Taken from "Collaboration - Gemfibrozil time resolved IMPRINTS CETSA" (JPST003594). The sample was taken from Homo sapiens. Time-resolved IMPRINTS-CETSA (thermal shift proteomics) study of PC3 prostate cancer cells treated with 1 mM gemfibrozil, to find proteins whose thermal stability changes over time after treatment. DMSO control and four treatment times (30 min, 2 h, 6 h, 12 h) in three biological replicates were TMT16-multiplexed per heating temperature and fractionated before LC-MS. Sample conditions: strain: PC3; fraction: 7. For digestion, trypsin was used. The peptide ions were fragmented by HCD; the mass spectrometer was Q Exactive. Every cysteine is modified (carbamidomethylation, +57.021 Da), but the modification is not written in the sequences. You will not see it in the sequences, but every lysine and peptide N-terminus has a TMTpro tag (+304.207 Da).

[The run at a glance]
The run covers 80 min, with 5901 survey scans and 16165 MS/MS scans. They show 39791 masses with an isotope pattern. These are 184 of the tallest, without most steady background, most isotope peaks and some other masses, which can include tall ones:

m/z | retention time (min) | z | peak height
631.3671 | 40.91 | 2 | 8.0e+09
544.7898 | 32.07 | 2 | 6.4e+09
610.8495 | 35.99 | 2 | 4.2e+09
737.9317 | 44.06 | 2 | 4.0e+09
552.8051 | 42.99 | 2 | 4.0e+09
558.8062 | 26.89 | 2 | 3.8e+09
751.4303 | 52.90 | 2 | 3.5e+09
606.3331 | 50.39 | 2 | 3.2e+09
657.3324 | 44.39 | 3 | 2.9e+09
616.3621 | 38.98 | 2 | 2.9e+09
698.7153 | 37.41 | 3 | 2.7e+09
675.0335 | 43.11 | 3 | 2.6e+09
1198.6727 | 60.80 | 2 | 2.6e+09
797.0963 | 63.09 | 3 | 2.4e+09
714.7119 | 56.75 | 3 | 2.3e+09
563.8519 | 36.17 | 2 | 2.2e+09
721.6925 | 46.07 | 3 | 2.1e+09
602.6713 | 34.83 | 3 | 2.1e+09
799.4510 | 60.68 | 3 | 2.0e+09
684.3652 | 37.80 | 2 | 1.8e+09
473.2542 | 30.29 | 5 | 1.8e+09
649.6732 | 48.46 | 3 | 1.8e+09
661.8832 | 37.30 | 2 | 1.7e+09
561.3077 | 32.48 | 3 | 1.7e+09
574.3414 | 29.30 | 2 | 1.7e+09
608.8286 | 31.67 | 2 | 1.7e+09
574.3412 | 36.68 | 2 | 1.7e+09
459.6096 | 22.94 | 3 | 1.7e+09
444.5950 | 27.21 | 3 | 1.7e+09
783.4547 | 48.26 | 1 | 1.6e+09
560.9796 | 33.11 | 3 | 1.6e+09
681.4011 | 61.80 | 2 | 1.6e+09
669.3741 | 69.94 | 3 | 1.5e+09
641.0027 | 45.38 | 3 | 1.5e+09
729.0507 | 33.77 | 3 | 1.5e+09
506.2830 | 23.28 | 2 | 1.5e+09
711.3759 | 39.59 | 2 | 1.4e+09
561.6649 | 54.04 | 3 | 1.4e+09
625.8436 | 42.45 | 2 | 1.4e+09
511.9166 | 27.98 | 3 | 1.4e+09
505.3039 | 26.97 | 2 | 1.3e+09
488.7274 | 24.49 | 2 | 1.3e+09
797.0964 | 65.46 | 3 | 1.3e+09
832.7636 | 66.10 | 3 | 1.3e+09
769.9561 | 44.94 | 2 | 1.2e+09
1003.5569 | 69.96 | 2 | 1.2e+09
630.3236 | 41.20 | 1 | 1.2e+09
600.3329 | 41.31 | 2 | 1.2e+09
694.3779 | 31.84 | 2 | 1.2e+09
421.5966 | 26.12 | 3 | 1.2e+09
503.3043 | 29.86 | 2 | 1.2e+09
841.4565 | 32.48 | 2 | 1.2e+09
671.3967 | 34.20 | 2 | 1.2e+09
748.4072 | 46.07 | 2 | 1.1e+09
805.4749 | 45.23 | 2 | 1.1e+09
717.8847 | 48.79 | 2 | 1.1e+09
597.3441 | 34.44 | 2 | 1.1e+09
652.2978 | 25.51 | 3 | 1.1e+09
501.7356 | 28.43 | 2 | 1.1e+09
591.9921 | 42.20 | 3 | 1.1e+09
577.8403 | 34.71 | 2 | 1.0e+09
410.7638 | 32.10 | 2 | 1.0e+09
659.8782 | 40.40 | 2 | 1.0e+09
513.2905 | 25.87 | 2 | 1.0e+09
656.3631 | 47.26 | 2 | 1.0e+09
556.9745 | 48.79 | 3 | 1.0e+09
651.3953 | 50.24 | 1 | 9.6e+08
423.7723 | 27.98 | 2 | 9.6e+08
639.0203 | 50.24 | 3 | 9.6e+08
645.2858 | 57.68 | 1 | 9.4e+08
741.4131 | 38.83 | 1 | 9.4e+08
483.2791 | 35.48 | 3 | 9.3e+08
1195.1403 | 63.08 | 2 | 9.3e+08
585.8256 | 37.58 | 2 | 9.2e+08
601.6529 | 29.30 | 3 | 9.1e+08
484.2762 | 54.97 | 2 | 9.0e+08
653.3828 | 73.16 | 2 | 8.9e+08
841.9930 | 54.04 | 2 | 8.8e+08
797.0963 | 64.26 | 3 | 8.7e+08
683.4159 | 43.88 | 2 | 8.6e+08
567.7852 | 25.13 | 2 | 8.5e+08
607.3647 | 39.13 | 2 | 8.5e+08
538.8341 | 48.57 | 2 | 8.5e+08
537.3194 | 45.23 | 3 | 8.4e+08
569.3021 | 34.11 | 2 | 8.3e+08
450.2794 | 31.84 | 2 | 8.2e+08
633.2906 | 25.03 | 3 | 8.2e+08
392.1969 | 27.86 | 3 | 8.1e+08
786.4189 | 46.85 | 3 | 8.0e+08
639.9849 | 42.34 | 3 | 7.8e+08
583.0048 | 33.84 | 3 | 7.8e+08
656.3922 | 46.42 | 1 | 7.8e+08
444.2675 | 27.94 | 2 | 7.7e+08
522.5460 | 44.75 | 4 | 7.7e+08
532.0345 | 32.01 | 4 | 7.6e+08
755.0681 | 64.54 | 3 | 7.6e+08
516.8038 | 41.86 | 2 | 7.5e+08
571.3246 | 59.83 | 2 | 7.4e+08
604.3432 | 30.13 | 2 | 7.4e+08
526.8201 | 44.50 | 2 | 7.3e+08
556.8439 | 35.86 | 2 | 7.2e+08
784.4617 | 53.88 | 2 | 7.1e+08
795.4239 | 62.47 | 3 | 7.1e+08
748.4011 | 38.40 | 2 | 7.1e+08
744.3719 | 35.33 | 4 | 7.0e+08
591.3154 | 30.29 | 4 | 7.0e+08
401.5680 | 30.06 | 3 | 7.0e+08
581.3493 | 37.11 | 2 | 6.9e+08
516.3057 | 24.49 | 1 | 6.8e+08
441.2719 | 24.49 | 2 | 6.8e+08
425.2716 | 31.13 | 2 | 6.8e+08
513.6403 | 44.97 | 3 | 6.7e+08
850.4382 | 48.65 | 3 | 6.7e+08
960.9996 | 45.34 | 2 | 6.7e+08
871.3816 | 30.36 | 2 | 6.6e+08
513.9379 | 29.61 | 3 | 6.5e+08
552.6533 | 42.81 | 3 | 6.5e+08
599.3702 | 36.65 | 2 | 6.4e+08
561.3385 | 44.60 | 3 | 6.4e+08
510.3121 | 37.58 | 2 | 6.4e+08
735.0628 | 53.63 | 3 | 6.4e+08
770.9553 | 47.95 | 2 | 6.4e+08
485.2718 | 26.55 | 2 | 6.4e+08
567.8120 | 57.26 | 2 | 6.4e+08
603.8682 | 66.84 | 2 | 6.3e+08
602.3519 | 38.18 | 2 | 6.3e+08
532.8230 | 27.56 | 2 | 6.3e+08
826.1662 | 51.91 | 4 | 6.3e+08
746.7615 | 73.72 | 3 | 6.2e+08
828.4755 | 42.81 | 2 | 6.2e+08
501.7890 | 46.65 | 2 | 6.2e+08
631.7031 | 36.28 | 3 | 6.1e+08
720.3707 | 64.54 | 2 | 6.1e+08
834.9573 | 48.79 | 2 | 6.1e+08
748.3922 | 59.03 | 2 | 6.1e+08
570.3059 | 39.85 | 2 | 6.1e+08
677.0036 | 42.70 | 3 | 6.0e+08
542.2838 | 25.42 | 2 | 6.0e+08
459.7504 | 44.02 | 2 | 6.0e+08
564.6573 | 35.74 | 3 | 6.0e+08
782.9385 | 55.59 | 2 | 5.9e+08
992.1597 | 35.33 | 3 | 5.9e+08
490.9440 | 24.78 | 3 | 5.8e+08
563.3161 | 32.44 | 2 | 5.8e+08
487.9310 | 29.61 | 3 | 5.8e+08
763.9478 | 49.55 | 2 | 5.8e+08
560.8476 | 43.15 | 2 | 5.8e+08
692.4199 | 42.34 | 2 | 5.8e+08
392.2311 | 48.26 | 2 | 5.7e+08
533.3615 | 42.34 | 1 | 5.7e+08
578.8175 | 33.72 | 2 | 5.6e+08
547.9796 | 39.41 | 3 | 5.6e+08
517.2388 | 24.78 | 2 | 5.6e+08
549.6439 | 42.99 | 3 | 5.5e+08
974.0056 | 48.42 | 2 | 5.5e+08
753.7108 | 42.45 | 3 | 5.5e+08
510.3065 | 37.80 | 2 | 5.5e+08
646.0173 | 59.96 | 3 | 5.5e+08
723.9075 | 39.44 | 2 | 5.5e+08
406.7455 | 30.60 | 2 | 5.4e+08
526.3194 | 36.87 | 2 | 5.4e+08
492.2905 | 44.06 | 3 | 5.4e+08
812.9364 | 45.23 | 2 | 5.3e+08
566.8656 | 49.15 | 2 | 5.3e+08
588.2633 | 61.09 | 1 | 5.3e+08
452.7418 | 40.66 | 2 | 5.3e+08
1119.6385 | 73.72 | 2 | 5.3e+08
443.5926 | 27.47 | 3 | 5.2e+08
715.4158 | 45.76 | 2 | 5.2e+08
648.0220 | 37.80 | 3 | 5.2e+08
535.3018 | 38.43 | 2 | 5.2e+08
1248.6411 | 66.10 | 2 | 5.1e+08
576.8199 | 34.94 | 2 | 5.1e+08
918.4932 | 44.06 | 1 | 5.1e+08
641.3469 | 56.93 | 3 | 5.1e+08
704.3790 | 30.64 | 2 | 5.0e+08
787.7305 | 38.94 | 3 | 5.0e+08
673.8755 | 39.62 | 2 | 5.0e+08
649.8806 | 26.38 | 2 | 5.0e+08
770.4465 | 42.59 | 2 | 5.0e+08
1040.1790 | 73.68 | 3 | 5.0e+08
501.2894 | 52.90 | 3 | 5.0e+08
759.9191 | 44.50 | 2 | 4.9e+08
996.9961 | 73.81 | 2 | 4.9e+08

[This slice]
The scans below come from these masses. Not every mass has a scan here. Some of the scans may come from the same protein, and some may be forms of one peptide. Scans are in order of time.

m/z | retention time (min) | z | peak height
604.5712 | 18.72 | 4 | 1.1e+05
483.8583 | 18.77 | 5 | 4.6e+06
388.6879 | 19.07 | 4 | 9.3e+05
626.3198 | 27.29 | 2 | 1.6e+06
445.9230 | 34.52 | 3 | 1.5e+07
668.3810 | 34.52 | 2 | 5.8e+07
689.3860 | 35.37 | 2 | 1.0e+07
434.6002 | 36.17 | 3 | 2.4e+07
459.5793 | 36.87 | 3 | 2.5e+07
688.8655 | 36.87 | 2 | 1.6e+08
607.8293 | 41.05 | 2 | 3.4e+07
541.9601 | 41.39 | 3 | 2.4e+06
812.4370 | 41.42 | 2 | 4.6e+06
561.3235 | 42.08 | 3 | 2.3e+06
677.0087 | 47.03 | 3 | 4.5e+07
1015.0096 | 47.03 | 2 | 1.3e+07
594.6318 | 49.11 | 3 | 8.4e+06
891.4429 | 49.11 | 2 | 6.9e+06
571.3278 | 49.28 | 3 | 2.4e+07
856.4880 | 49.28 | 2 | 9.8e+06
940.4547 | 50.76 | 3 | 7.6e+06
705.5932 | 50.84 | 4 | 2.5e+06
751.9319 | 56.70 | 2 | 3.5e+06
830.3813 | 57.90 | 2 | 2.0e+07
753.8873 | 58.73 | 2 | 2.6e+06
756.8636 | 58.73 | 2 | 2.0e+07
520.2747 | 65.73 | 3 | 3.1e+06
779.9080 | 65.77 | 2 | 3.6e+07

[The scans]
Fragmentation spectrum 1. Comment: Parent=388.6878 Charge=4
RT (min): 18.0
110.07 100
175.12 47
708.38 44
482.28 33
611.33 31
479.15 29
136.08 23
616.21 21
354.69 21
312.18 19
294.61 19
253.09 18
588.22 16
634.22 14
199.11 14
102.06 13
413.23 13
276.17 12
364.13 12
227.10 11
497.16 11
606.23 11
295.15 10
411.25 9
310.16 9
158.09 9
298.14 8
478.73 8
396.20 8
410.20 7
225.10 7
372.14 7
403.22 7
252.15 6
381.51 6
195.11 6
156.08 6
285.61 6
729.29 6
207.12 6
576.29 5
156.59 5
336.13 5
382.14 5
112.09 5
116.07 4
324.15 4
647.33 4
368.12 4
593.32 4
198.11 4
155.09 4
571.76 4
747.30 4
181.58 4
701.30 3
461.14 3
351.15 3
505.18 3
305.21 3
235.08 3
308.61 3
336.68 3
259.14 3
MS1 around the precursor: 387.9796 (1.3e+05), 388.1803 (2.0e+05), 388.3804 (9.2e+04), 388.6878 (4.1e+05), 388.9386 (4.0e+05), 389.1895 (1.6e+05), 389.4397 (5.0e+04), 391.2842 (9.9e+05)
Explained peaks: nothing assigned
Candidate sequences: unknown

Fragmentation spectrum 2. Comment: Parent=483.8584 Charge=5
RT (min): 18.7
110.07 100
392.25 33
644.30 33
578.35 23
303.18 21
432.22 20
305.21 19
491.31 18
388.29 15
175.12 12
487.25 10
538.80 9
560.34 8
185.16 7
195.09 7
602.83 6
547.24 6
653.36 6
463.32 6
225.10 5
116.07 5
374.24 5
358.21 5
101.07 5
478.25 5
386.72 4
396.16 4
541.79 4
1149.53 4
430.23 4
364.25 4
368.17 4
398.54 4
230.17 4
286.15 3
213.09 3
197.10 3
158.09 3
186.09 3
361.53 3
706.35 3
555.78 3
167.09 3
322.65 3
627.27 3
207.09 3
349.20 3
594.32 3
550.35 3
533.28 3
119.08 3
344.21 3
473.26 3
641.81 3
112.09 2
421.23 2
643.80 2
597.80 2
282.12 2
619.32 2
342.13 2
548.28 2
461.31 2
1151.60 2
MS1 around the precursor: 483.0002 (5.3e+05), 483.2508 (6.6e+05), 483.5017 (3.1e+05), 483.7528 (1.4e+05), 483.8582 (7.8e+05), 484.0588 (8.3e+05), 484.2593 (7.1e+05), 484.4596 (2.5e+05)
Explained peaks:
* 101.07 = imm Q
* 110.07 = imm H
* 112.09 = imm R-NH3
* 158.09 = y1-NH3
* 167.09 = int HG-CO
* 175.12 = y1
* 195.09 = int HG
* 197.10 = int SH-CO
* 207.09 = int SH-H2O
* 213.09 = int PD
* 225.10 = int SH
* 282.12 = int SHG
* 286.15 = y2-NH3
* 303.18 = y2
* 305.21 = intact tag
* 322.65 = y5²⁺
* 342.13 = int PDE
* 349.20 = b4-H2O²⁺
* 358.21 = b4²⁺
* 364.25 = a1
* 386.72 = b5²⁺
* 392.25 = b1
* 396.16 = int HGSN
* 421.23 = b6-H2O²⁺
* 430.23 = b6²⁺
* 432.22 = y3
* 463.32 = a2
* 478.25 = b7-H2O²⁺
* 487.25 = b7²⁺
* 491.31 = b2
* 538.80 = y6²⁺
* 547.24 = y4
* 550.35 = a3
* 555.78 = b8²⁺
* 560.34 = b3-H2O
* 578.35 = b3
* 594.32 = y7-NH3²⁺
* 602.83 = y7²⁺
* 627.27 = y5-NH3
* 644.30 = y5
* 653.36 = y8²⁺
Candidate sequences:
* SVSHGSNHTQKPDEQR, 99%
From: Protein PRRC2C (PRRC2C, Q9Y520)

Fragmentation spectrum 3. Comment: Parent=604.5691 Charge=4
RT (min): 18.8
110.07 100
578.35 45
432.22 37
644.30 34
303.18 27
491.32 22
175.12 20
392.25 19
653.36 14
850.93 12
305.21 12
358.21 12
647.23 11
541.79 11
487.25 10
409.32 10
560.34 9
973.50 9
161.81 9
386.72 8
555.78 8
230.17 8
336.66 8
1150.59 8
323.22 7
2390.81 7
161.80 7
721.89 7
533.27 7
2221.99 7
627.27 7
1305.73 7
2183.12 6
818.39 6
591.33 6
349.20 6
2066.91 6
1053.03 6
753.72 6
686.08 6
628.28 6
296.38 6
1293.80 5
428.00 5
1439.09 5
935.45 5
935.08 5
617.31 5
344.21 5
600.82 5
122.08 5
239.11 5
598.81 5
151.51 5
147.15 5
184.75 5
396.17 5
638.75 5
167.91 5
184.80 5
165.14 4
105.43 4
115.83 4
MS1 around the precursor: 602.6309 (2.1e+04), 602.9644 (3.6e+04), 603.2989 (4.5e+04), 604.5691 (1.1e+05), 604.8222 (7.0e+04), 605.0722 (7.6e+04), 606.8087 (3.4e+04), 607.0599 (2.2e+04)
Same neutral mass as scan 2, in a different charge state and at about the same time. Recurring here: scan 2's b5²⁺, b7²⁺, b8²⁺, y1, y2, y3, y5 and y8²⁺.
Explained peaks:
* 110.07 = imm H
* 175.12 = y1
* 239.11 = int HT
* 303.18 = y2
* 305.21 = intact tag
* 349.20 = b4-H2O²⁺
* 358.21 = b4²⁺
* 386.72 = b5²⁺
* 392.25 = b1
* 396.17 = int HGSN
* 432.22 = y3
* 487.25 = b7²⁺
* 491.32 = b2
* 555.78 = b8²⁺
* 560.34 = b3-H2O
* 578.35 = b3
* 591.33 = b11³⁺
* 627.27 = y5-NH3
* 644.30 = y5
* 653.36 = y8²⁺
* 721.89 = y9²⁺
* 850.93 = y12²⁺
* 973.50 = b7
Candidate sequences:
* SVSHGSNHTQKPDEQR, 99%
From: Protein PRRC2C (PRRC2C, Q9Y520)

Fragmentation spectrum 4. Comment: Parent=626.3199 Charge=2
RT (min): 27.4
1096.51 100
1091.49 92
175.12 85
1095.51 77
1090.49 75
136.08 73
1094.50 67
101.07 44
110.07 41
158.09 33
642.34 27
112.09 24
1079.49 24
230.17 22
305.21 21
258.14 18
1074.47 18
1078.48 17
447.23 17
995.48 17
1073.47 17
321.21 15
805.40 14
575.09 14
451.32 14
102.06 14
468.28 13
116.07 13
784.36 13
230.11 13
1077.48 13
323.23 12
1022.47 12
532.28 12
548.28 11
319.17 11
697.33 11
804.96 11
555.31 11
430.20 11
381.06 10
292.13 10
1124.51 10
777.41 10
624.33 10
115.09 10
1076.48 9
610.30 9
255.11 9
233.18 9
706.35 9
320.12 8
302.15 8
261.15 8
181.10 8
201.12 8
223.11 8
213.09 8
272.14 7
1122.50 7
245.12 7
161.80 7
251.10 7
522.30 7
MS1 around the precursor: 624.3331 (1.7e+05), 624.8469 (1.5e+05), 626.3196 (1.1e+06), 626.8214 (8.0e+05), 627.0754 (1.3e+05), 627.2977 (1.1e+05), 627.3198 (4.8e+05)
Explained peaks:
* 101.07 = imm Q
* 112.09 = imm R-NH3
* 136.08 = imm Y
* 158.09 = y1-NH3
* 175.12 = y1
* 245.12 = y2-NH3
* 302.15 = y3-NH3
* 305.21 = intact tag
* 319.17 = y3
* 430.20 = y4-NH3
* 447.23 = y4
* 468.28 = b1
* 555.31 = b2
* 610.30 = y5
* 624.33 = b3-H2O
* 642.34 = b3
* 697.33 = y6
* 777.41 = a4
* 784.36 = y7
* 805.40 = b4
Candidate sequences:
* YSSYQGSR, 99%
From: Partitioning defective 3 homolog (PARD3, Q8TEW0)

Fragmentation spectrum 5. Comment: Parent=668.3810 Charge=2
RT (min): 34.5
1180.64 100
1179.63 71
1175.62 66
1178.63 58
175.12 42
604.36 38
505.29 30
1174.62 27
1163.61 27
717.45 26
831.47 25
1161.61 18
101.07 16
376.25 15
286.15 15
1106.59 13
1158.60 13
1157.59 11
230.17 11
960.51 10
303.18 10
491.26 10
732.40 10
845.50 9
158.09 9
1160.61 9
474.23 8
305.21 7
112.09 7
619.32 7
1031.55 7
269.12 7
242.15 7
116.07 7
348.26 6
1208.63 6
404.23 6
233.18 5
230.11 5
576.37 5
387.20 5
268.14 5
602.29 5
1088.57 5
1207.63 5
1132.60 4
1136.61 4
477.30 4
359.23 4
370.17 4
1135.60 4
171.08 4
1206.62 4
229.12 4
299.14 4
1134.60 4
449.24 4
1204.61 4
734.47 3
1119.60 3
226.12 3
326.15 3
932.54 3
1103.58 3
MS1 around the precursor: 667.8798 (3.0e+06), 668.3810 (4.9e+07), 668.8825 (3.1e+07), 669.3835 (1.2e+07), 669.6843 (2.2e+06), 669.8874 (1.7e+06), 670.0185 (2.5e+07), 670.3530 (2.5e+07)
Explained peaks:
* 101.07 = imm Q
* 112.09 = imm R-NH3
* 158.09 = y1-NH3
* 175.12 = y1
* 286.15 = y2-NH3
* 303.18 = y2
* 305.21 = intact tag
* 348.26 = a1
* 376.25 = b1
* 387.20 = y3-NH3
* 404.23 = y3
* 474.23 = y4-NH3
* 477.30 = a2
* 491.26 = y4
* 505.29 = b2
* 576.37 = a3
* 602.29 = y5-NH3
* 604.36 = b3
* 619.32 = y5
* 717.45 = b4
* 732.40 = y6
* 831.47 = y7
* 845.50 = b5
* 932.54 = b6
* 960.51 = y8
Candidate sequences:
* AEVLQSTQR, 99%
From: Protein PRRC2C (PRRC2C, Q9Y520)

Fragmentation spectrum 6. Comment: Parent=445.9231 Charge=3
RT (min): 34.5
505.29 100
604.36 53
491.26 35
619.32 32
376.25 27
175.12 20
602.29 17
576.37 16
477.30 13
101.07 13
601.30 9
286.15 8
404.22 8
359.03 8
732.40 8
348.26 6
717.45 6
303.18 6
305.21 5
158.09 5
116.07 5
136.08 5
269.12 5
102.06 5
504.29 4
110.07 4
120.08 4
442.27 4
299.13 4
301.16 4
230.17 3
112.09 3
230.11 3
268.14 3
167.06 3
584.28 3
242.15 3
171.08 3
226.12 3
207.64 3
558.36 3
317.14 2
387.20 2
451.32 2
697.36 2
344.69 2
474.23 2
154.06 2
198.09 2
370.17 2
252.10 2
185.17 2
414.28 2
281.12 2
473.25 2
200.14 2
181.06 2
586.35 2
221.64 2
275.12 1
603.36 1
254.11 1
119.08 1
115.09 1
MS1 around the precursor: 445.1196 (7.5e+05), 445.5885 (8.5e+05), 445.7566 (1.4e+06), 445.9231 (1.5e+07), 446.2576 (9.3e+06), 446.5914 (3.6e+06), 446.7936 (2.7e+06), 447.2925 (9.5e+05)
The same neutral mass as scan 5, in a different charge state and at about the same time. Shared peaks include that scan's b3, b4, y1, y2, y3, y4, y5 and y6.
Explained peaks:
* 101.07 = imm Q
* 102.06 = imm E
* 112.09 = imm R-NH3
* 158.09 = y1-NH3
* 175.12 = y1
* 230.11 = int TQ
* 242.15 = int LQ
* 286.15 = y2-NH3
* 299.13 = int QST-H2O
* 301.16 = y5-H2O²⁺
* 303.18 = y2
* 305.21 = intact tag
* 317.14 = int QST
* 348.26 = a1
* 376.25 = b1
* 387.20 = y3-NH3
* 404.22 = y3
* 473.25 = y4-H2O
* 474.23 = y4-NH3
* 477.30 = a2
* 491.26 = y4
* 505.29 = b2
* 576.37 = a3
* 586.35 = b3-H2O
* 601.30 = y5-H2O
* 602.29 = y5-NH3
* 604.36 = b3
* 619.32 = y5
* 717.45 = b4
* 732.40 = y6
Candidate sequences:
* AEVLQSTQR, 99%
From: Protein PRRC2C (PRRC2C, Q9Y520)

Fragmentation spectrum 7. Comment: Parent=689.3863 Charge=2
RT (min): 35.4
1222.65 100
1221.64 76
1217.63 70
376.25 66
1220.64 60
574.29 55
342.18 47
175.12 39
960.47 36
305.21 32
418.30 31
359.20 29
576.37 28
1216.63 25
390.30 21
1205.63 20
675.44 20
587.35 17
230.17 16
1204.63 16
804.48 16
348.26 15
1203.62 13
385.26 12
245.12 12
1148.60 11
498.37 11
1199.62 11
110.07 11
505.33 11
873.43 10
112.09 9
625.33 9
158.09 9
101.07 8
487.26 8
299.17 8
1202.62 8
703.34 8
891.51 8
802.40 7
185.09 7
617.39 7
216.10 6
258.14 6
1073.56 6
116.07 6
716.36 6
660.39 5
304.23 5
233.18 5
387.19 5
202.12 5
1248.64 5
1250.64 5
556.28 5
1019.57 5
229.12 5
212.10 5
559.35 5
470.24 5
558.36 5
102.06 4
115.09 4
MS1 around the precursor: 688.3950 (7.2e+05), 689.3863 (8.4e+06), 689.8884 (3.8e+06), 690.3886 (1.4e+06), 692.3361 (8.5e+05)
Explained peaks:
* 101.07 = imm Q
* 102.06 = imm E
* 112.09 = imm R-NH3
* 158.09 = y1-NH3
* 175.12 = y1
* 245.12 = y2-NH3
* 258.14 = int SAV
* 305.21 = intact tag
* 342.18 = y3-NH3
* 359.20 = y3
* 387.19 = int SAVE
* 390.30 = a1
* 418.30 = b1
* 470.24 = y4-NH3
* 487.26 = y4
* 505.33 = b2
* 556.28 = y5-H2O
* 558.36 = b3-H2O
* 574.29 = y5
* 576.37 = b3
* 675.44 = b4
* 703.34 = y6
* 802.40 = y7
* 804.48 = b5
* 891.51 = b6
* 960.47 = y9
* 1019.57 = b7
Candidate sequences:
* ISAVESQPSR, 99%
From: Protein PRRC2C (PRRC2C, Q9Y520)

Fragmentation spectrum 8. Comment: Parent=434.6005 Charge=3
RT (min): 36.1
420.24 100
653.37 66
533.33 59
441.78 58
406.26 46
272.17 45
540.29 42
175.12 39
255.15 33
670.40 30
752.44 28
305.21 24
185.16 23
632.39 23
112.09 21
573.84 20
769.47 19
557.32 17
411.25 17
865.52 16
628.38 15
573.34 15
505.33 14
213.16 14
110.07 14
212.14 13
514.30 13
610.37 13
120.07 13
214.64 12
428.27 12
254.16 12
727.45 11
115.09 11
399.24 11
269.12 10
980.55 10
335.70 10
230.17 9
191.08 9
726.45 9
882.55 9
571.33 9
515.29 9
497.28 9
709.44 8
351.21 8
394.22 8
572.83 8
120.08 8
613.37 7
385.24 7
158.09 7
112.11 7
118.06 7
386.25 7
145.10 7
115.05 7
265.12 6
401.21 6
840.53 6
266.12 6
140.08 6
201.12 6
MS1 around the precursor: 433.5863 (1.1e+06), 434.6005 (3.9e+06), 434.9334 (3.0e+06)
Explained peaks:
* 112.09 = imm R-NH3
* 158.09 = y1-NH3
* 175.12 = y1
* 185.16 = int LV-CO
* 213.16 = int LV
* 214.64 = y3²⁺
* 254.16 = y2-H2O
* 255.15 = y2-NH3
* 272.17 = y2
* 305.21 = intact tag
* 335.70 = y5²⁺
* 385.24 = y6²⁺
* 399.24 = int IER
* 411.25 = y3-NH3
* 420.24 = b1
* 428.27 = y3
* 441.78 = y7²⁺
* 505.33 = a2
* 533.33 = b2
* 540.29 = y4-NH3
* 557.32 = y4
* 632.39 = b3
* 653.37 = y5-NH3
* 670.40 = y5
* 752.44 = y6-NH3
* 769.47 = y6
* 865.52 = y7-NH3
* 882.55 = y7
Candidate sequences:
* DLVIERPR, 99%
From: Protein PRRC2C (PRRC2C, Q9Y520)

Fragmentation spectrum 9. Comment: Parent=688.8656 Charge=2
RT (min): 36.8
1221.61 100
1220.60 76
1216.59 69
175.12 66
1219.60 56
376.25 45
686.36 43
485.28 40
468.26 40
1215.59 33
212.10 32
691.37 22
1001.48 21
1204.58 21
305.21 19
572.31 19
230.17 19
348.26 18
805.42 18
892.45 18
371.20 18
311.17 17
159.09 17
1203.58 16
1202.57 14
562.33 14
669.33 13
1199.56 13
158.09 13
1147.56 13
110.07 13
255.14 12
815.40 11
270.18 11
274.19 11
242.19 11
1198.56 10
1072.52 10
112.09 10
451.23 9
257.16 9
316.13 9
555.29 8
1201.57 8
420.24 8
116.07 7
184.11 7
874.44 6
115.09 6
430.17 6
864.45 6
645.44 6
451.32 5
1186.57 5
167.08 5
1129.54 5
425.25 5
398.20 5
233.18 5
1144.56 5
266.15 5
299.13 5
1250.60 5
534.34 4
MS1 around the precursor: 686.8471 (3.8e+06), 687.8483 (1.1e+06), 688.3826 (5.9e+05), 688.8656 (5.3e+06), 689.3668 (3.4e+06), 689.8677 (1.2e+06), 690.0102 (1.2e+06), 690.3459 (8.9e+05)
Explained peaks:
* 112.09 = imm R-NH3
* 158.09 = y1-NH3
* 159.09 = imm W
* 175.12 = y1
* 184.11 = int PN-CO
* 212.10 = int PN
* 257.16 = y2-NH3
* 274.19 = y2
* 299.13 = int NSP
* 305.21 = intact tag
* 311.17 = int PNV
* 316.13 = int WE
* 348.26 = a1
* 371.20 = y3-NH3
* 376.25 = b1
* 398.20 = int SPNV
* 430.17 = int WEN
* 468.26 = y4-NH3
* 485.28 = y4
* 534.34 = a2
* 555.29 = y5-NH3
* 562.33 = b2
* 572.31 = y5
* 669.33 = y6-NH3
* 686.36 = y6
* 691.37 = b3
* 805.42 = b4
* 815.40 = y7
* 864.45 = a5
* 874.44 = b5-H2O
* 892.45 = b5
* 1001.48 = y8
Candidate sequences:
* AWENSPNVR, 99%
From: Protein PRRC2C (PRRC2C, Q9Y520)

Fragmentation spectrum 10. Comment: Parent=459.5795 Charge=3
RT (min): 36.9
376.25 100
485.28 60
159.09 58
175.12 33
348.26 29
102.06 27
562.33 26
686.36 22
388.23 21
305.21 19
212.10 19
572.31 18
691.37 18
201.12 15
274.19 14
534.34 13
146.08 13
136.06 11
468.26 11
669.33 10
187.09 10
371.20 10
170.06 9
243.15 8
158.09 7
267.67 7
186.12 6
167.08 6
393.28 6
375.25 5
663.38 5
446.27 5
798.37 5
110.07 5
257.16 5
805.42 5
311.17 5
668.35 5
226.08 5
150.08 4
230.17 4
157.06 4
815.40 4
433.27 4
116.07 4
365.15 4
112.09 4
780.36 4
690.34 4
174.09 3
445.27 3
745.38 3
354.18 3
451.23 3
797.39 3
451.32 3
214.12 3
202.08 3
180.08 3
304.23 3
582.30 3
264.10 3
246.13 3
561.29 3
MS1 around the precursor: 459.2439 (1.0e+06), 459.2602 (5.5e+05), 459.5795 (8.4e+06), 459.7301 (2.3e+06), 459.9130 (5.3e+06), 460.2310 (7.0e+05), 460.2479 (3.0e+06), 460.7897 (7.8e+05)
The same neutral mass as scan 9, at another charge and at about the same time. The peaks in common include scan 9's b3, b4, y1, y2, y4, y5, y6 and y7.
Explained peaks:
* 102.06 = imm E
* 112.09 = imm R-NH3
* 158.09 = y1-NH3
* 159.09 = imm W
* 174.09 = int NS-CO
* 175.12 = y1
* 186.12 = int NV-CO
* 202.08 = int NS
* 212.10 = int PN
* 214.12 = int NV
* 243.15 = y4²⁺
* 257.16 = y2-NH3
* 274.19 = y2
* 305.21 = intact tag
* 311.17 = int PNV
* 348.26 = a1
* 371.20 = y3-NH3
* 376.25 = b1
* 388.23 = y3
* 468.26 = y4-NH3
* 485.28 = y4
* 534.34 = a2
* 562.33 = b2
* 572.31 = y5
* 663.38 = a3
* 668.35 = y6-H2O
* 669.33 = y6-NH3
* 686.36 = y6
* 691.37 = b3
* 797.39 = y7-H2O
* 798.37 = y7-NH3
* 805.42 = b4
* 815.40 = y7
Candidate sequences:
* AWENSPNVR, 99%
From: Protein PRRC2C (PRRC2C, Q9Y520)

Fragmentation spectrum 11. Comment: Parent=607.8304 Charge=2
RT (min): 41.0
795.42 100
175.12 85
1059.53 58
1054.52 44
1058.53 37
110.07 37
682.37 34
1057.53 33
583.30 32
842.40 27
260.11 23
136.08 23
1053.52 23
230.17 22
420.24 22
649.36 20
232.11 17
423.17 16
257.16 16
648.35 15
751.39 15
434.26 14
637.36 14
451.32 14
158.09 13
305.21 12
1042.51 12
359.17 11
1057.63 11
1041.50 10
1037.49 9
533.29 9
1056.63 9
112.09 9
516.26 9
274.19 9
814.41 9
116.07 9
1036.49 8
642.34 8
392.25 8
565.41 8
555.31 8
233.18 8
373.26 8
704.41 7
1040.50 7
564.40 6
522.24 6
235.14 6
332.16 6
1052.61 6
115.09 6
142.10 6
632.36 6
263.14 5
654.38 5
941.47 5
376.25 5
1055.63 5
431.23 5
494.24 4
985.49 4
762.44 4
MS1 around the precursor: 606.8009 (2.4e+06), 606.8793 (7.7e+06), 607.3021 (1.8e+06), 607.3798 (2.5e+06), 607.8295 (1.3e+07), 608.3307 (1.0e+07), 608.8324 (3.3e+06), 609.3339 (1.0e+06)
Explained peaks:
* 112.09 = imm R-NH3
* 136.08 = imm Y
* 158.09 = y1-NH3
* 175.12 = y1
* 232.11 = int VC-CO
* 235.14 = int YV-CO
* 257.16 = y2-NH3
* 260.11 = int VC
* 263.14 = int YV
* 274.19 = y2
* 305.21 = intact tag
* 359.17 = int VCV
* 373.26 = y3
* 392.25 = a1
* 420.24 = b1
* 423.17 = int YVC
* 516.26 = y4-NH3
* 522.24 = int YVCV
* 533.29 = y4
* 555.31 = a2
* 583.30 = b2
* 632.36 = y5
* 654.38 = a3
* 682.37 = b3
* 795.42 = y6
* 814.41 = a4
* 842.40 = b4
* 941.47 = b5
Candidate sequences:
* DYVCVVR, 99%
From: Basal cell adhesion molecule (BCAM, P50895)

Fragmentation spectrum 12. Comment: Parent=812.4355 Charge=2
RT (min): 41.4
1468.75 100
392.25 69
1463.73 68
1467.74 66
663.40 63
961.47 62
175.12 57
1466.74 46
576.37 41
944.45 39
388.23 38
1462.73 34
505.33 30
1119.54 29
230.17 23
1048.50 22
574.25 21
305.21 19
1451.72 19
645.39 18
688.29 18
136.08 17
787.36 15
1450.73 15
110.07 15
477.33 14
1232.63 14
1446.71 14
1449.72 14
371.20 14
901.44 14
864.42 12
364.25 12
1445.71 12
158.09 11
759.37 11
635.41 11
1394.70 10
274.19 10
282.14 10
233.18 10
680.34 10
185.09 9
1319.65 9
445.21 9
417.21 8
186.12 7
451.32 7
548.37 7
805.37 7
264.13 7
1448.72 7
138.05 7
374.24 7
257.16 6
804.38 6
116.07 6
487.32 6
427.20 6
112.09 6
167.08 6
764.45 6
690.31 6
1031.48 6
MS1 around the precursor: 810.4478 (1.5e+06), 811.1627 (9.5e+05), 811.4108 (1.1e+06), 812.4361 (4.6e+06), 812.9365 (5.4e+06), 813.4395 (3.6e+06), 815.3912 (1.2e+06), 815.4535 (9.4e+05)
Explained peaks:
* 112.09 = imm R-NH3
* 136.08 = imm Y
* 158.09 = y1-NH3
* 167.08 = int SP-H2O
* 175.12 = y1
* 185.09 = int SP
* 257.16 = y2-NH3
* 264.13 = int SPP-H2O
* 274.19 = y2
* 282.14 = int SPP
* 305.21 = intact tag
* 364.25 = a1
* 371.20 = y3-NH3
* 388.23 = y3
* 392.25 = b1
* 445.21 = int PPSY
* 477.33 = a2
* 487.32 = b2-H2O
* 505.33 = b2
* 548.37 = a3
* 574.25 = int PPSYE
* 576.37 = b3
* 635.41 = a4
* 645.39 = b4-H2O
* 663.40 = b4
* 680.34 = y5
* 688.29 = int PPSYEN
* 690.31 = int PSYENV
* 864.42 = y7
* 944.45 = y8-NH3
* 961.47 = y8
* 1031.48 = y9-NH3
* 1048.50 = y9
* 1119.54 = y10
* 1232.63 = y11
Candidate sequences:
* SIASPPSYENVR, 99%
From: Rho-related GTP-binding protein RhoG (RHOG, P84095)

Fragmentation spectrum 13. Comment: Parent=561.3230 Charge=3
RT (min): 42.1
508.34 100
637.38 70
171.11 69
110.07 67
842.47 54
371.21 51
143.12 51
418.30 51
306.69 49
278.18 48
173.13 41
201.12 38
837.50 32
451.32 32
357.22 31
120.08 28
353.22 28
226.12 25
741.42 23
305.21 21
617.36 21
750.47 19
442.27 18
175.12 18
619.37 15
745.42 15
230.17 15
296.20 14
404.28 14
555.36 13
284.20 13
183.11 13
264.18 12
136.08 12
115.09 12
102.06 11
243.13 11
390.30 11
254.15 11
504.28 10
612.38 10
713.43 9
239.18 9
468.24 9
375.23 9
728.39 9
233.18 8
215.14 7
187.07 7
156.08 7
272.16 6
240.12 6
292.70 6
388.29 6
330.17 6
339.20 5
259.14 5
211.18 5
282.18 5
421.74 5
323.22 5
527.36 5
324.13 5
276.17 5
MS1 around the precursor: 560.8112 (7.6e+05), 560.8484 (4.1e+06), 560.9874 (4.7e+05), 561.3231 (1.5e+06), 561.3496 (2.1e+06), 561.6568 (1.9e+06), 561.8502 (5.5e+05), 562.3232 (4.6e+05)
Explained peaks:
* 102.06 = imm E
* 110.07 = imm H
* 175.12 = y1
* 259.14 = y2-NH3
* 276.17 = y2
* 278.18 = b2²⁺
* 305.21 = intact tag
* 306.69 = b3²⁺
* 324.13 = int HGE
* 330.17 = int EVT
* 339.20 = int PQI
* 371.21 = b4²⁺
* 375.23 = y3
* 390.30 = a1
* 418.30 = b1
* 421.74 = y7²⁺
* 468.24 = int PQIE
* 504.28 = y4
* 527.36 = a2
* 555.36 = b2
* 612.38 = b3
* 617.36 = y5
* 713.43 = a4
* 728.39 = y6-NH3
* 741.42 = b4
* 745.42 = y6
* 842.47 = y7
Candidate sequences:
* LHGEVPQIEVTR, 99%
From: RAB11-binding protein RELCH (RELCH, Q9P260)

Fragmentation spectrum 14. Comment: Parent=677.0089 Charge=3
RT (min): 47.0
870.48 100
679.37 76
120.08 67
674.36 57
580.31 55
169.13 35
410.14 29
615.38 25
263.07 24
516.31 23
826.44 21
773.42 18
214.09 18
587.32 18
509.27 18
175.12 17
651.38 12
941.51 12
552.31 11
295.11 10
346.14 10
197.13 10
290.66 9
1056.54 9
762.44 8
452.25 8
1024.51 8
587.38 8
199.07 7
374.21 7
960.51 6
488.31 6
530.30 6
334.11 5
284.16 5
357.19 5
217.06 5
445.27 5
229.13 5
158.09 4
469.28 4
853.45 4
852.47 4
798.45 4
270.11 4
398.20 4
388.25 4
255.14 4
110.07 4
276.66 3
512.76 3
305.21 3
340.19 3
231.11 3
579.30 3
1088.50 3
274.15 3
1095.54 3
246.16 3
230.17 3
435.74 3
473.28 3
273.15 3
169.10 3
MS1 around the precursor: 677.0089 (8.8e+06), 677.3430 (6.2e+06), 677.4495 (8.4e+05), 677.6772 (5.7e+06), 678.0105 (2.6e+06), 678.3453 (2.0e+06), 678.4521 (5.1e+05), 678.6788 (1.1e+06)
Explained peaks:
* 120.08 = imm F
* 158.09 = y1-NH3
* 169.10 = int AP
* 169.13 = int PV-CO
* 175.12 = y1
* 197.13 = int PV
* 229.13 = y2-NH3
* 246.16 = y2
* 263.07 = int M(ox)D
* 284.16 = int PVS
* 295.11 = int FM(ox)
* 305.21 = intact tag
* 334.11 = int M(ox)DA
* 357.19 = y4-NH3
* 374.21 = y4
* 398.20 = int PVSGG
* 410.14 = int FM(ox)D
* 435.74 = y10²⁺
* 445.27 = b2-CH4SO
* 452.25 = b1
* 473.28 = y5
* 509.27 = b2
* 516.31 = b3-CH4SO
* 530.30 = y6
* 552.31 = a3
* 580.31 = b3
* 587.32 = y7
* 615.38 = b4-CH4SO
* 651.38 = a4
* 674.36 = y8
* 679.37 = b4
* 762.44 = b5-CH4SO
* 773.42 = y9
* 798.45 = a5
* 826.44 = b5
* 852.47 = y10-H2O
* 853.45 = y10-NH3
* 870.48 = y10
* 941.51 = y11
* 1024.51 = b7-CH4SO
* 1056.54 = y12
* 1088.50 = b7
* 1095.54 = b8-CH4SO
Candidate sequences:
* M(ox)GAVFM(ox)DAPVSGGVGAAR, 99%
From: 3-hydroxyisobutyrate dehydrogenase, mitochondrial (HIBADH, P31937)

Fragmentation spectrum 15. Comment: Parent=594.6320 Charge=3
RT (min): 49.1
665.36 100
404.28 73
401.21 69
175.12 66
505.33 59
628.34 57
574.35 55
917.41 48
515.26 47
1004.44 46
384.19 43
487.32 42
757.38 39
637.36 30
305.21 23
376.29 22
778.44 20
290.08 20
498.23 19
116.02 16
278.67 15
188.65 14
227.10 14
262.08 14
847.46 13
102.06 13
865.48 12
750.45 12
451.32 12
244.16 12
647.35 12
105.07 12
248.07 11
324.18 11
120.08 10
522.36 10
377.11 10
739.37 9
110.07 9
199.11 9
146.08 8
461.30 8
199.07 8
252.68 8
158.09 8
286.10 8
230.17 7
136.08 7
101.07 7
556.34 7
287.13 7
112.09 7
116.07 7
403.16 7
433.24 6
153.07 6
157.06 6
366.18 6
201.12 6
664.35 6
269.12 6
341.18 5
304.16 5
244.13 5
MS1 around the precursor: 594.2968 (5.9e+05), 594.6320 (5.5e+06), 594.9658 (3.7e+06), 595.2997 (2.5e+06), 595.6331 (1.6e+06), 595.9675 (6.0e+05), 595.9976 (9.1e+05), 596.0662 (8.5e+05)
Explained peaks:
* 102.06 = imm E
* 112.09 = imm R-NH3
* 158.09 = y1-NH3
* 175.12 = y1
* 199.11 = int PE-CO
* 201.12 = int LS
* 227.10 = int PE
* 248.07 = int SC
* 262.08 = int TC
* 287.13 = y2-NH3
* 290.08 = int CE
* 304.16 = y2
* 305.21 = intact tag
* 376.29 = a1
* 377.11 = int SCE
* 384.19 = y3-NH3
* 401.21 = y3
* 403.16 = int CEL
* 404.28 = b1
* 487.32 = b2-H2O
* 498.23 = y4-NH3
* 505.33 = b2
* 515.26 = y4
* 628.34 = y5
* 637.36 = a3
* 647.35 = b3-H2O
* 665.36 = b3
* 739.37 = y6-H2O
* 750.45 = a4
* 757.38 = y6
* 778.44 = b4
* 847.46 = b5-H2O
* 865.48 = b5
* 917.41 = y7
* 1004.44 = y8
Candidate sequences:
* VTCLSCELNPER, 99%
From: Dipeptidyl peptidase 4 (DPP4, P27487)

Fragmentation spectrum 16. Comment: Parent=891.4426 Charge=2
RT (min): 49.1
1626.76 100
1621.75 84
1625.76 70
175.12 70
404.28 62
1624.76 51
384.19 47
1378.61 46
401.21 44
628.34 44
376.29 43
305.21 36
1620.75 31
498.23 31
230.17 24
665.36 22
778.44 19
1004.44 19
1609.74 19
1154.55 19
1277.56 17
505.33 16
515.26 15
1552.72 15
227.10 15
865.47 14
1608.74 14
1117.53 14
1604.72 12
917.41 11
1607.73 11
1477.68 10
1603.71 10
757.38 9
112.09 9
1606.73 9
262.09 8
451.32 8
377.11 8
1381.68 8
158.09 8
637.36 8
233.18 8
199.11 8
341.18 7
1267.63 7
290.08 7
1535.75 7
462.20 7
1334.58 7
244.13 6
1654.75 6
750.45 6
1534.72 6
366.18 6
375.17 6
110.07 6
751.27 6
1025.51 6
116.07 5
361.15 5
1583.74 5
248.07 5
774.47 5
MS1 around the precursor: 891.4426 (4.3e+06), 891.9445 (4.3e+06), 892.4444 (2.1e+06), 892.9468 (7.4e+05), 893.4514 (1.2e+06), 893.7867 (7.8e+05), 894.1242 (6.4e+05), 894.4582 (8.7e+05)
Same neutral mass as scan 15, in a different charge state and at about the same time. The peaks in common include that scan's b5, y1, y3, y4, y5, y6, y7 and y8.
Explained peaks:
* 112.09 = imm R-NH3
* 158.09 = y1-NH3
* 175.12 = y1
* 199.11 = int PE-CO
* 227.10 = int PE
* 248.07 = int SC
* 262.09 = int TC
* 290.08 = int CE
* 305.21 = intact tag
* 361.15 = int CLS
* 375.17 = int TCL
* 376.29 = a1
* 377.11 = int SCE
* 384.19 = y3-NH3
* 401.21 = y3
* 404.28 = b1
* 462.20 = int TCLS
* 498.23 = y4-NH3
* 505.33 = b2
* 515.26 = y4
* 628.34 = y5
* 637.36 = a3
* 665.36 = b3
* 750.45 = a4
* 757.38 = y6
* 778.44 = b4
* 865.47 = b5
* 917.41 = y7
* 1004.44 = y8
* 1025.51 = b6
* 1117.53 = y9
* 1154.55 = b7
* 1267.63 = b8
* 1277.56 = y10
* 1378.61 = y11
* 1381.68 = b9
Candidate sequences:
* VTCLSCELNPER, 99%
From: Dipeptidyl peptidase 4 (DPP4, P27487)

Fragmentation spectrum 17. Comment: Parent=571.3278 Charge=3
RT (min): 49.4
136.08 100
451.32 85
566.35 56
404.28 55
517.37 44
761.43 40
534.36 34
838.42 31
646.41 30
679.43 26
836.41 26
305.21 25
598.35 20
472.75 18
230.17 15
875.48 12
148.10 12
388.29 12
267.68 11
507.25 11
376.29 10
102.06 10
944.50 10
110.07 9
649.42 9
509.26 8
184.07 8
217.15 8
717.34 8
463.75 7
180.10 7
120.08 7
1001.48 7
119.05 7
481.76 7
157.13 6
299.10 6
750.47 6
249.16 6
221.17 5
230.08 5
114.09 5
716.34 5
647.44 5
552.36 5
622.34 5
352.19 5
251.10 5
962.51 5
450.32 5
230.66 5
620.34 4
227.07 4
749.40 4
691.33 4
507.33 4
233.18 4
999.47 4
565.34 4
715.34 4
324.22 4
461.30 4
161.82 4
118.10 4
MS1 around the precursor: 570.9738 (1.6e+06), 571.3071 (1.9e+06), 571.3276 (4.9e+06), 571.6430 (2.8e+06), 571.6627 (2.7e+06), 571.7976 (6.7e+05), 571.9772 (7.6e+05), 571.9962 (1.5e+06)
Explained peaks:
* 102.06 = imm E
* 230.08 = int DN
* 305.21 = intact tag
* 376.29 = a1
* 404.28 = b1
* 451.32 = y1
* 517.37 = b2
* 566.35 = y2
* 646.41 = b3
* 679.43 = y3
* 750.47 = y4
* 761.43 = b4
* 875.48 = b5
* 944.50 = b6-H2O
* 962.51 = b6
Candidate sequences:
* VLEDNSALDK, 99%
From: Dipeptidyl peptidase 4 (DPP4, P27487)

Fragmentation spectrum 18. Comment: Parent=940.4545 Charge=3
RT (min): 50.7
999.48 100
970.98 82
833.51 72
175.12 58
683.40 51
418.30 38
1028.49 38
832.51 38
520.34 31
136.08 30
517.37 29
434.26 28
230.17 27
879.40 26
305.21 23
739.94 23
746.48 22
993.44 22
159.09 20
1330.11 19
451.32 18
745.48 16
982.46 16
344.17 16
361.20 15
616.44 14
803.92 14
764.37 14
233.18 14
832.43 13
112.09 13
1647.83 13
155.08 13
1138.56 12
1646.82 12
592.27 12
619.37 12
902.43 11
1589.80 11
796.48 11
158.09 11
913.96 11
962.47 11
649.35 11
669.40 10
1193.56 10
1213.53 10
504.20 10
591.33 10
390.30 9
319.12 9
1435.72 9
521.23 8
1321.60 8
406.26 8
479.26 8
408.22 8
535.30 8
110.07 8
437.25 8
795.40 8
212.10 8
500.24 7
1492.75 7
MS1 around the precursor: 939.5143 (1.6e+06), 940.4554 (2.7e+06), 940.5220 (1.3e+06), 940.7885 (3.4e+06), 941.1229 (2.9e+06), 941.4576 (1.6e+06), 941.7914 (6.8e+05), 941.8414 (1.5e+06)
Explained peaks:
* 112.09 = imm R-NH3
* 136.08 = imm Y
* 155.08 = int GP
* 158.09 = y1-NH3
* 159.09 = imm W
* 175.12 = y1
* 212.10 = int PN
* 305.21 = intact tag
* 344.17 = y2-NH3
* 361.20 = y2
* 406.26 = a1
* 408.22 = int PPNV
* 434.26 = b1
* 479.26 = int PPNVA
* 500.24 = y8²⁺
* 504.20 = y3-NH3
* 521.23 = y3
* 535.30 = b2
* 592.27 = y4
* 649.35 = b3
* 764.37 = b4
* 795.40 = y14-NH3²⁺
* 803.92 = y14²⁺
* 832.43 = y15²⁺
* 879.40 = b5
* 902.43 = y7
* 913.96 = y16²⁺
* 962.47 = y17-NH3²⁺
* 970.98 = y17²⁺
* 982.46 = y8-NH3
* 993.44 = b6
* 999.48 = y8
* 1028.49 = y18²⁺
* 1138.56 = y9-NH3
* 1193.56 = y21²⁺
* 1213.53 = b8
* 1435.72 = y12-NH3
* 1492.75 = y13-NH3
* 1589.80 = y14-NH3
* 1646.82 = y15-NH3
* 1647.83 = y15-NH3 isotope
Candidate sequences:
* ETNDDNYGPGPSLRPPNVACWR, 99%
From: Protein PRRC2C (PRRC2C, Q9Y520)

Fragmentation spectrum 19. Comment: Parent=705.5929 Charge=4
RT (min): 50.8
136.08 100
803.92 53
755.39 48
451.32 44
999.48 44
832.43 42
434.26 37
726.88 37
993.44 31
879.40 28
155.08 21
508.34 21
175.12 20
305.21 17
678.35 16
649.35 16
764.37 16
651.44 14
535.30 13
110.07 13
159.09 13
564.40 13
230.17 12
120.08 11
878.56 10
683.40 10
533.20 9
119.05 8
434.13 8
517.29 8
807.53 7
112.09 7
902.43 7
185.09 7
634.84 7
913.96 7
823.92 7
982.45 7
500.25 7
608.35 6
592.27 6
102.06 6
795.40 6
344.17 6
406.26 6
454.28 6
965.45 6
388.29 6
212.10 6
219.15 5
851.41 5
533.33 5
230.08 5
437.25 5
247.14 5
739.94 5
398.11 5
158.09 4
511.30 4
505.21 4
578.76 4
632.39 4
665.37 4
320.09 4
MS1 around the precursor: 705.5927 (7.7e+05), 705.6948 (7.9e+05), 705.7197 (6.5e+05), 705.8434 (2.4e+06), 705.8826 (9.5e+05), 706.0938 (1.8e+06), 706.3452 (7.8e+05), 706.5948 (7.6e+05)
The same neutral mass as scan 18, in a different charge state and at about the same time. Recurring here: that scan's y1, y4, y7, y8, y8²⁺, y14²⁺, y15²⁺ and y16²⁺.
Explained peaks:
* 102.06 = imm E
* 112.09 = imm R-NH3
* 136.08 = imm Y
* 155.08 = int GP
* 158.09 = y1-NH3
* 159.09 = imm W
* 175.12 = y1
* 185.09 = int PS
* 212.10 = int PN
* 230.08 = int ND
* 305.21 = intact tag
* 344.17 = y2-NH3
* 406.26 = a1
* 434.26 = b1
* 454.28 = int PSLR
* 500.25 = y8²⁺
* 517.29 = b2-H2O
* 535.30 = b2
* 592.27 = y4
* 608.35 = int PGPSLR
* 634.84 = y10²⁺
* 649.35 = b3
* 678.35 = y11²⁺
* 726.88 = y12²⁺
* 755.39 = y13²⁺
* 764.37 = b4
* 795.40 = y14-NH3²⁺
* 803.92 = y14²⁺
* 823.92 = y15-NH3²⁺
* 832.43 = y15²⁺
* 851.41 = a5
* 879.40 = b5
* 902.43 = y7
* 913.96 = y16²⁺
* 965.45 = a6
* 982.45 = y8-NH3
* 993.44 = b6
* 999.48 = y8
Candidate sequences:
* ETNDDNYGPGPSLRPPNVACWR, 99%
From: Protein PRRC2C (PRRC2C, Q9Y520)

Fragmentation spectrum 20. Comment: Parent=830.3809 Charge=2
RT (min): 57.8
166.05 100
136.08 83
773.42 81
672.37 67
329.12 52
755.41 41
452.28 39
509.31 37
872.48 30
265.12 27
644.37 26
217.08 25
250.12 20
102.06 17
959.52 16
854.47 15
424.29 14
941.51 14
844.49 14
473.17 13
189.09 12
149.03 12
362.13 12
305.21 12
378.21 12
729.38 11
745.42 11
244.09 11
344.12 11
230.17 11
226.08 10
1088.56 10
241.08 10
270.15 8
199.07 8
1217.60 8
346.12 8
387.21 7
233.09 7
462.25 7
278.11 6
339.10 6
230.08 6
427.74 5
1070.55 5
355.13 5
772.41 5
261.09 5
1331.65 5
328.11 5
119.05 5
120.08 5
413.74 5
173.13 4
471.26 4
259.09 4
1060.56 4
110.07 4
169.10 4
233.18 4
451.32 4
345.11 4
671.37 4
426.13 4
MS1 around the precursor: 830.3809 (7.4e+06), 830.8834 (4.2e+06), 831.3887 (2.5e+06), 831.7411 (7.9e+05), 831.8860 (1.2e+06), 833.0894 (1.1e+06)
Explained peaks:
* 102.06 = imm E
* 120.08 = imm F
* 136.08 = imm Y
* 166.05 = y1
* 189.09 = int SE-CO
* 199.07 = int SE-H2O
* 217.08 = int SE
* 226.08 = int EN-H2O
* 241.08 = int EE-H2O
* 244.09 = int EN
* 250.12 = int NY-CO
* 259.09 = int EE
* 265.12 = y2-CH4SO
* 278.11 = int NY
* 305.21 = intact tag
* 328.11 = int SEE-H2O
* 329.12 = y2
* 346.12 = int SEE
* 424.29 = a1
* 426.13 = y3-NH3
* 452.28 = b1
* 509.31 = b2
* 644.37 = a3
* 672.37 = b3
* 745.42 = a4
* 755.41 = b4-H2O
* 773.42 = b4
* 844.49 = a5
* 854.47 = b5-H2O
* 872.48 = b5
* 941.51 = b6-H2O
* 959.52 = b6
* 1060.56 = a7
* 1070.55 = b7-H2O
* 1088.56 = b7
* 1217.60 = b8
* 1331.65 = b9
Candidate sequences:
* FGYTVSEENYM(ox), 99%
From: Glucosamine 6-phosphate N-acetyltransferase (GNPNAT1, Q96EK6)

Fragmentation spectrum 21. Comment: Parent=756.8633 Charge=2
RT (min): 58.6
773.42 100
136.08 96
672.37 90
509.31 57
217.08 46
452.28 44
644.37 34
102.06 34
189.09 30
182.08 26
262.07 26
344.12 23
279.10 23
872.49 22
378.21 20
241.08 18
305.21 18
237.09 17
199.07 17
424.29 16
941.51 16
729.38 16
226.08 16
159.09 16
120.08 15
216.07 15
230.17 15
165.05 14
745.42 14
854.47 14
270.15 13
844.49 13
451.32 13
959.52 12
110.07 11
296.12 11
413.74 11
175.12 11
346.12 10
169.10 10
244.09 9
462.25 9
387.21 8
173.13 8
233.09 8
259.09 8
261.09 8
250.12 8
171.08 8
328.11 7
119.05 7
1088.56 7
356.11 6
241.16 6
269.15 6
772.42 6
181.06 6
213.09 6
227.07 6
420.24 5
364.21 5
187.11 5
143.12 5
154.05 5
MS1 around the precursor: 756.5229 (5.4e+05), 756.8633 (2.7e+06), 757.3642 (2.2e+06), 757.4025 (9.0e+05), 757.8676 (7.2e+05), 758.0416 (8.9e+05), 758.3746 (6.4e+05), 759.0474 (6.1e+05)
Compared with scan 20, the neutral mass is about 147.04 Da lighter. Shared peaks include that scan's b1, b2, b3, b4, b5, b6 and b7. Moved by the same mass: scan 20's y2 to 182.08 (y1 here).
Explained peaks:
* 102.06 = imm E
* 120.08 = imm F
* 136.08 = imm Y
* 169.10 = int VS-H2O
* 182.08 = y1
* 187.11 = int VS
* 189.09 = int SE-CO
* 199.07 = int SE-H2O
* 217.08 = int SE
* 226.08 = int EN-H2O
* 241.08 = int EE-H2O
* 244.09 = int EN
* 259.09 = int EE
* 279.10 = y2-NH3
* 296.12 = y2
* 305.21 = intact tag
* 328.11 = int SEE-H2O
* 346.12 = int SEE
* 424.29 = a1
* 452.28 = b1
* 509.31 = b2
* 644.37 = a3
* 672.37 = b3
* 745.42 = a4
* 773.42 = b4
* 844.49 = a5
* 854.47 = b5-H2O
* 872.49 = b5
* 941.51 = b6-H2O
* 959.52 = b6
* 1088.56 = b7
Candidate sequences:
* FGYTVSEENY, 99%
From: Glucosamine 6-phosphate N-acetyltransferase (GNPNAT1, Q96EK6)

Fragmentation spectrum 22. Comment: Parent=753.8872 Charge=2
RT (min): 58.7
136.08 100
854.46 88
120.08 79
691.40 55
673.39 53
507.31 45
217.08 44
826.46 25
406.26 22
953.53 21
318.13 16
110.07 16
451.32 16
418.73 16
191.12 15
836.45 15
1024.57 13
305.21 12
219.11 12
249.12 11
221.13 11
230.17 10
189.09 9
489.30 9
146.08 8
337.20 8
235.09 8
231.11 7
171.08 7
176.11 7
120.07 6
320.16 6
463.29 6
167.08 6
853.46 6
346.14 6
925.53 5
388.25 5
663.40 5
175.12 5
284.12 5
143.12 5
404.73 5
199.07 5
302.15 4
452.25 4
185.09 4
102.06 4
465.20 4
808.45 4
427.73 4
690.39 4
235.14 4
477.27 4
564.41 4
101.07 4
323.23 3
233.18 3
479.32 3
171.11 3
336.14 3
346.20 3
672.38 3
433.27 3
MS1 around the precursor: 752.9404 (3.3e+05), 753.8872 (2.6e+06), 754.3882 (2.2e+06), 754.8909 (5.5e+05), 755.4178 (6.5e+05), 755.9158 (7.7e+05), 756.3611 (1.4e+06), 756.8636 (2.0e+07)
Explained peaks:
* 102.06 = y1-H2O
* 120.07 = y1
* 120.08 = imm F
* 136.08 = imm Y
* 143.12 = int VA-CO
* 167.08 = int PS-H2O
* 171.11 = int VA
* 185.09 = int PS
* 191.12 = int AF-CO
* 217.08 = y2-H2O
* 219.11 = int AF
* 221.13 = int FT-CO
* 231.11 = int FT-H2O
* 235.09 = y2
* 249.12 = int FT
* 302.15 = int AFT-H2O
* 305.21 = intact tag
* 318.13 = y3-H2O
* 320.16 = int AFT
* 336.14 = y3
* 406.26 = b1
* 465.20 = y4-H2O
* 479.32 = a2
* 489.30 = b2-H2O
* 507.31 = b2
* 663.40 = a4
* 673.39 = b4-H2O
* 691.40 = b4
* 826.46 = a5
* 836.45 = b5-H2O
* 854.46 = b5
* 925.53 = a6
* 953.53 = b6
* 1024.57 = b7
Candidate sequences:
* TTPSYVAFTDT, 99%
From: Heat shock cognate 71 kDa protein (HSPA8, P11142) (or a close relative)

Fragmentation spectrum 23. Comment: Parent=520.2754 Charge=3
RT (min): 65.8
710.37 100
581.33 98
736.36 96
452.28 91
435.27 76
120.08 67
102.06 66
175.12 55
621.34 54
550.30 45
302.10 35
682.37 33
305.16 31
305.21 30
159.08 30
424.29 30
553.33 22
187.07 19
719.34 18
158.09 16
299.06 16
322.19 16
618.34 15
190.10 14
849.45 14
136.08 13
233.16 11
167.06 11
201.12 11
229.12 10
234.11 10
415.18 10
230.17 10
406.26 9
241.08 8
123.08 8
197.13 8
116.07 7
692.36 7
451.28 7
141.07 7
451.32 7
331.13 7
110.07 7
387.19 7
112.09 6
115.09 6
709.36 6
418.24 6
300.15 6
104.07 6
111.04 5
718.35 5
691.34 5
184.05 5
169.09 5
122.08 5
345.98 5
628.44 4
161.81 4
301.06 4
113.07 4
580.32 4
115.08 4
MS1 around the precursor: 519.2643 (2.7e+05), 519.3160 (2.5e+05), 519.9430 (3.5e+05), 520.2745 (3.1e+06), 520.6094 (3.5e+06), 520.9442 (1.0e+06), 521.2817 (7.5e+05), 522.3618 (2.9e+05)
Explained peaks:
* 102.06 = imm E
* 112.09 = imm R-NH3
* 120.08 = imm F
* 158.09 = y1-NH3
* 159.08 = int N(deam)A-CO
* 175.12 = y1
* 187.07 = int N(deam)A
* 201.12 = int LN(deam)-CO
* 229.12 = int LN(deam)
* 300.15 = int LN(deam)A
* 302.10 = int N(deam)AD
* 305.16 = y2-NH3
* 305.21 = intact tag
* 322.19 = y2
* 415.18 = int LN(deam)AD
* 418.24 = y3-NH3
* 424.29 = a1
* 435.27 = y3
* 452.28 = b1
* 550.30 = y4
* 553.33 = a2
* 581.33 = b2
* 621.34 = y5
* 682.37 = a3
* 692.36 = b3-H2O
* 710.37 = b3
* 718.35 = y6-H2O
* 719.34 = y6-NH3
* 736.36 = y6
* 849.45 = y7
Candidate sequences:
* FEELN(deam)ADLFR, 99%
From: Heat shock cognate 71 kDa protein (HSPA8, P11142) (or a close relative)

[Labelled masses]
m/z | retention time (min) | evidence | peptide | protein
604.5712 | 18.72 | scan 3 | SVSHGSNHTQKPDEQR | PRRC2C
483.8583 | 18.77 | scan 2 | SVSHGSNHTQKPDEQR | PRRC2C
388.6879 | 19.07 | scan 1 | unassigned | -
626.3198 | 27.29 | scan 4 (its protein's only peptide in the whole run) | YSSYQGSR | PARD3 (rests on one peptide)
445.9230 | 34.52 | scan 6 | AEVLQSTQR | PRRC2C
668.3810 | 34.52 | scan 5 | AEVLQSTQR | PRRC2C
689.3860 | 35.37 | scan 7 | ISAVESQPSR | PRRC2C
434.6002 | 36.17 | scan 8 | DLVIERPR | PRRC2C
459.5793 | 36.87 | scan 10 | AWENSPNVR | PRRC2C
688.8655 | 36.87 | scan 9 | AWENSPNVR | PRRC2C
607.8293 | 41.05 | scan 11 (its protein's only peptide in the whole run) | DYVCVVR | BCAM (rests on one peptide)
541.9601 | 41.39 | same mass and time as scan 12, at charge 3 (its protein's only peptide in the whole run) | SIASPPSYENVR | RHOG (rests on one peptide)
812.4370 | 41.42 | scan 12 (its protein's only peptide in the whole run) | SIASPPSYENVR | RHOG (rests on one peptide)
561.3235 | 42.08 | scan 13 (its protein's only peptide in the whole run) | LHGEVPQIEVTR | RELCH (rests on one peptide)
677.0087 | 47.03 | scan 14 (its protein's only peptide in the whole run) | M(ox)GAVFM(ox)DAPVSGGVGAAR | HIBADH (rests on one peptide)
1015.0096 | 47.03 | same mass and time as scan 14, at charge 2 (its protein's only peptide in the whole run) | M(ox)GAVFM(ox)DAPVSGGVGAAR | HIBADH (rests on one peptide)
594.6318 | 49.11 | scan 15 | VTCLSCELNPER | DPP4
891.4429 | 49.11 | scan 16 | VTCLSCELNPER | DPP4
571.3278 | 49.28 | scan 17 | VLEDNSALDK | DPP4
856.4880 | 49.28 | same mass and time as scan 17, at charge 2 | VLEDNSALDK | DPP4
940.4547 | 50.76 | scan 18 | ETNDDNYGPGPSLRPPNVACWR | PRRC2C
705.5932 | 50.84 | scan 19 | ETNDDNYGPGPSLRPPNVACWR | PRRC2C
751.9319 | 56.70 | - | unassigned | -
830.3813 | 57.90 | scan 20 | FGYTVSEENYM(ox) | GNPNAT1
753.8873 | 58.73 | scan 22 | TTPSYVAFTDT | HSPA8 (or a close relative)
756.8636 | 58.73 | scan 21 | FGYTVSEENY | GNPNAT1
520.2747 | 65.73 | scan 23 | FEELN(deam)ADLFR | HSPA8 (or a close relative)
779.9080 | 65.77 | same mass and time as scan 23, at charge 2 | FEELN(deam)ADLFR | HSPA8 (or a close relative)

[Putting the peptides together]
- Scans 2, 3, 5, 6, 7, 8, 9, 10, 18 and 19: 6 peptides of Protein PRRC2C (PRRC2C, Q9Y520). These scans cover residues 158-179, 912-921, 924-939, 1145-1152, 2256-2264 and 2815-2823 of its 2896 residues.
- Scans 15, 16 and 17: 2 peptides of Dipeptidyl peptidase 4 (DPP4, P27487). These scans cover residues 442-453 and 493-502 of its 766 residues.
- Scans 20 and 21: 2 peptides of Glucosamine 6-phosphate N-acetyltransferase (GNPNAT1, Q96EK6). These scans cover residues 168-178 of its 184 residues.
- Scans 22 and 23: 2 peptides of Heat shock cognate 71 kDa protein (HSPA8, P11142). These scans cover residues 37-47 and 302-311 of its 646 residues. Each could also come from a close relative.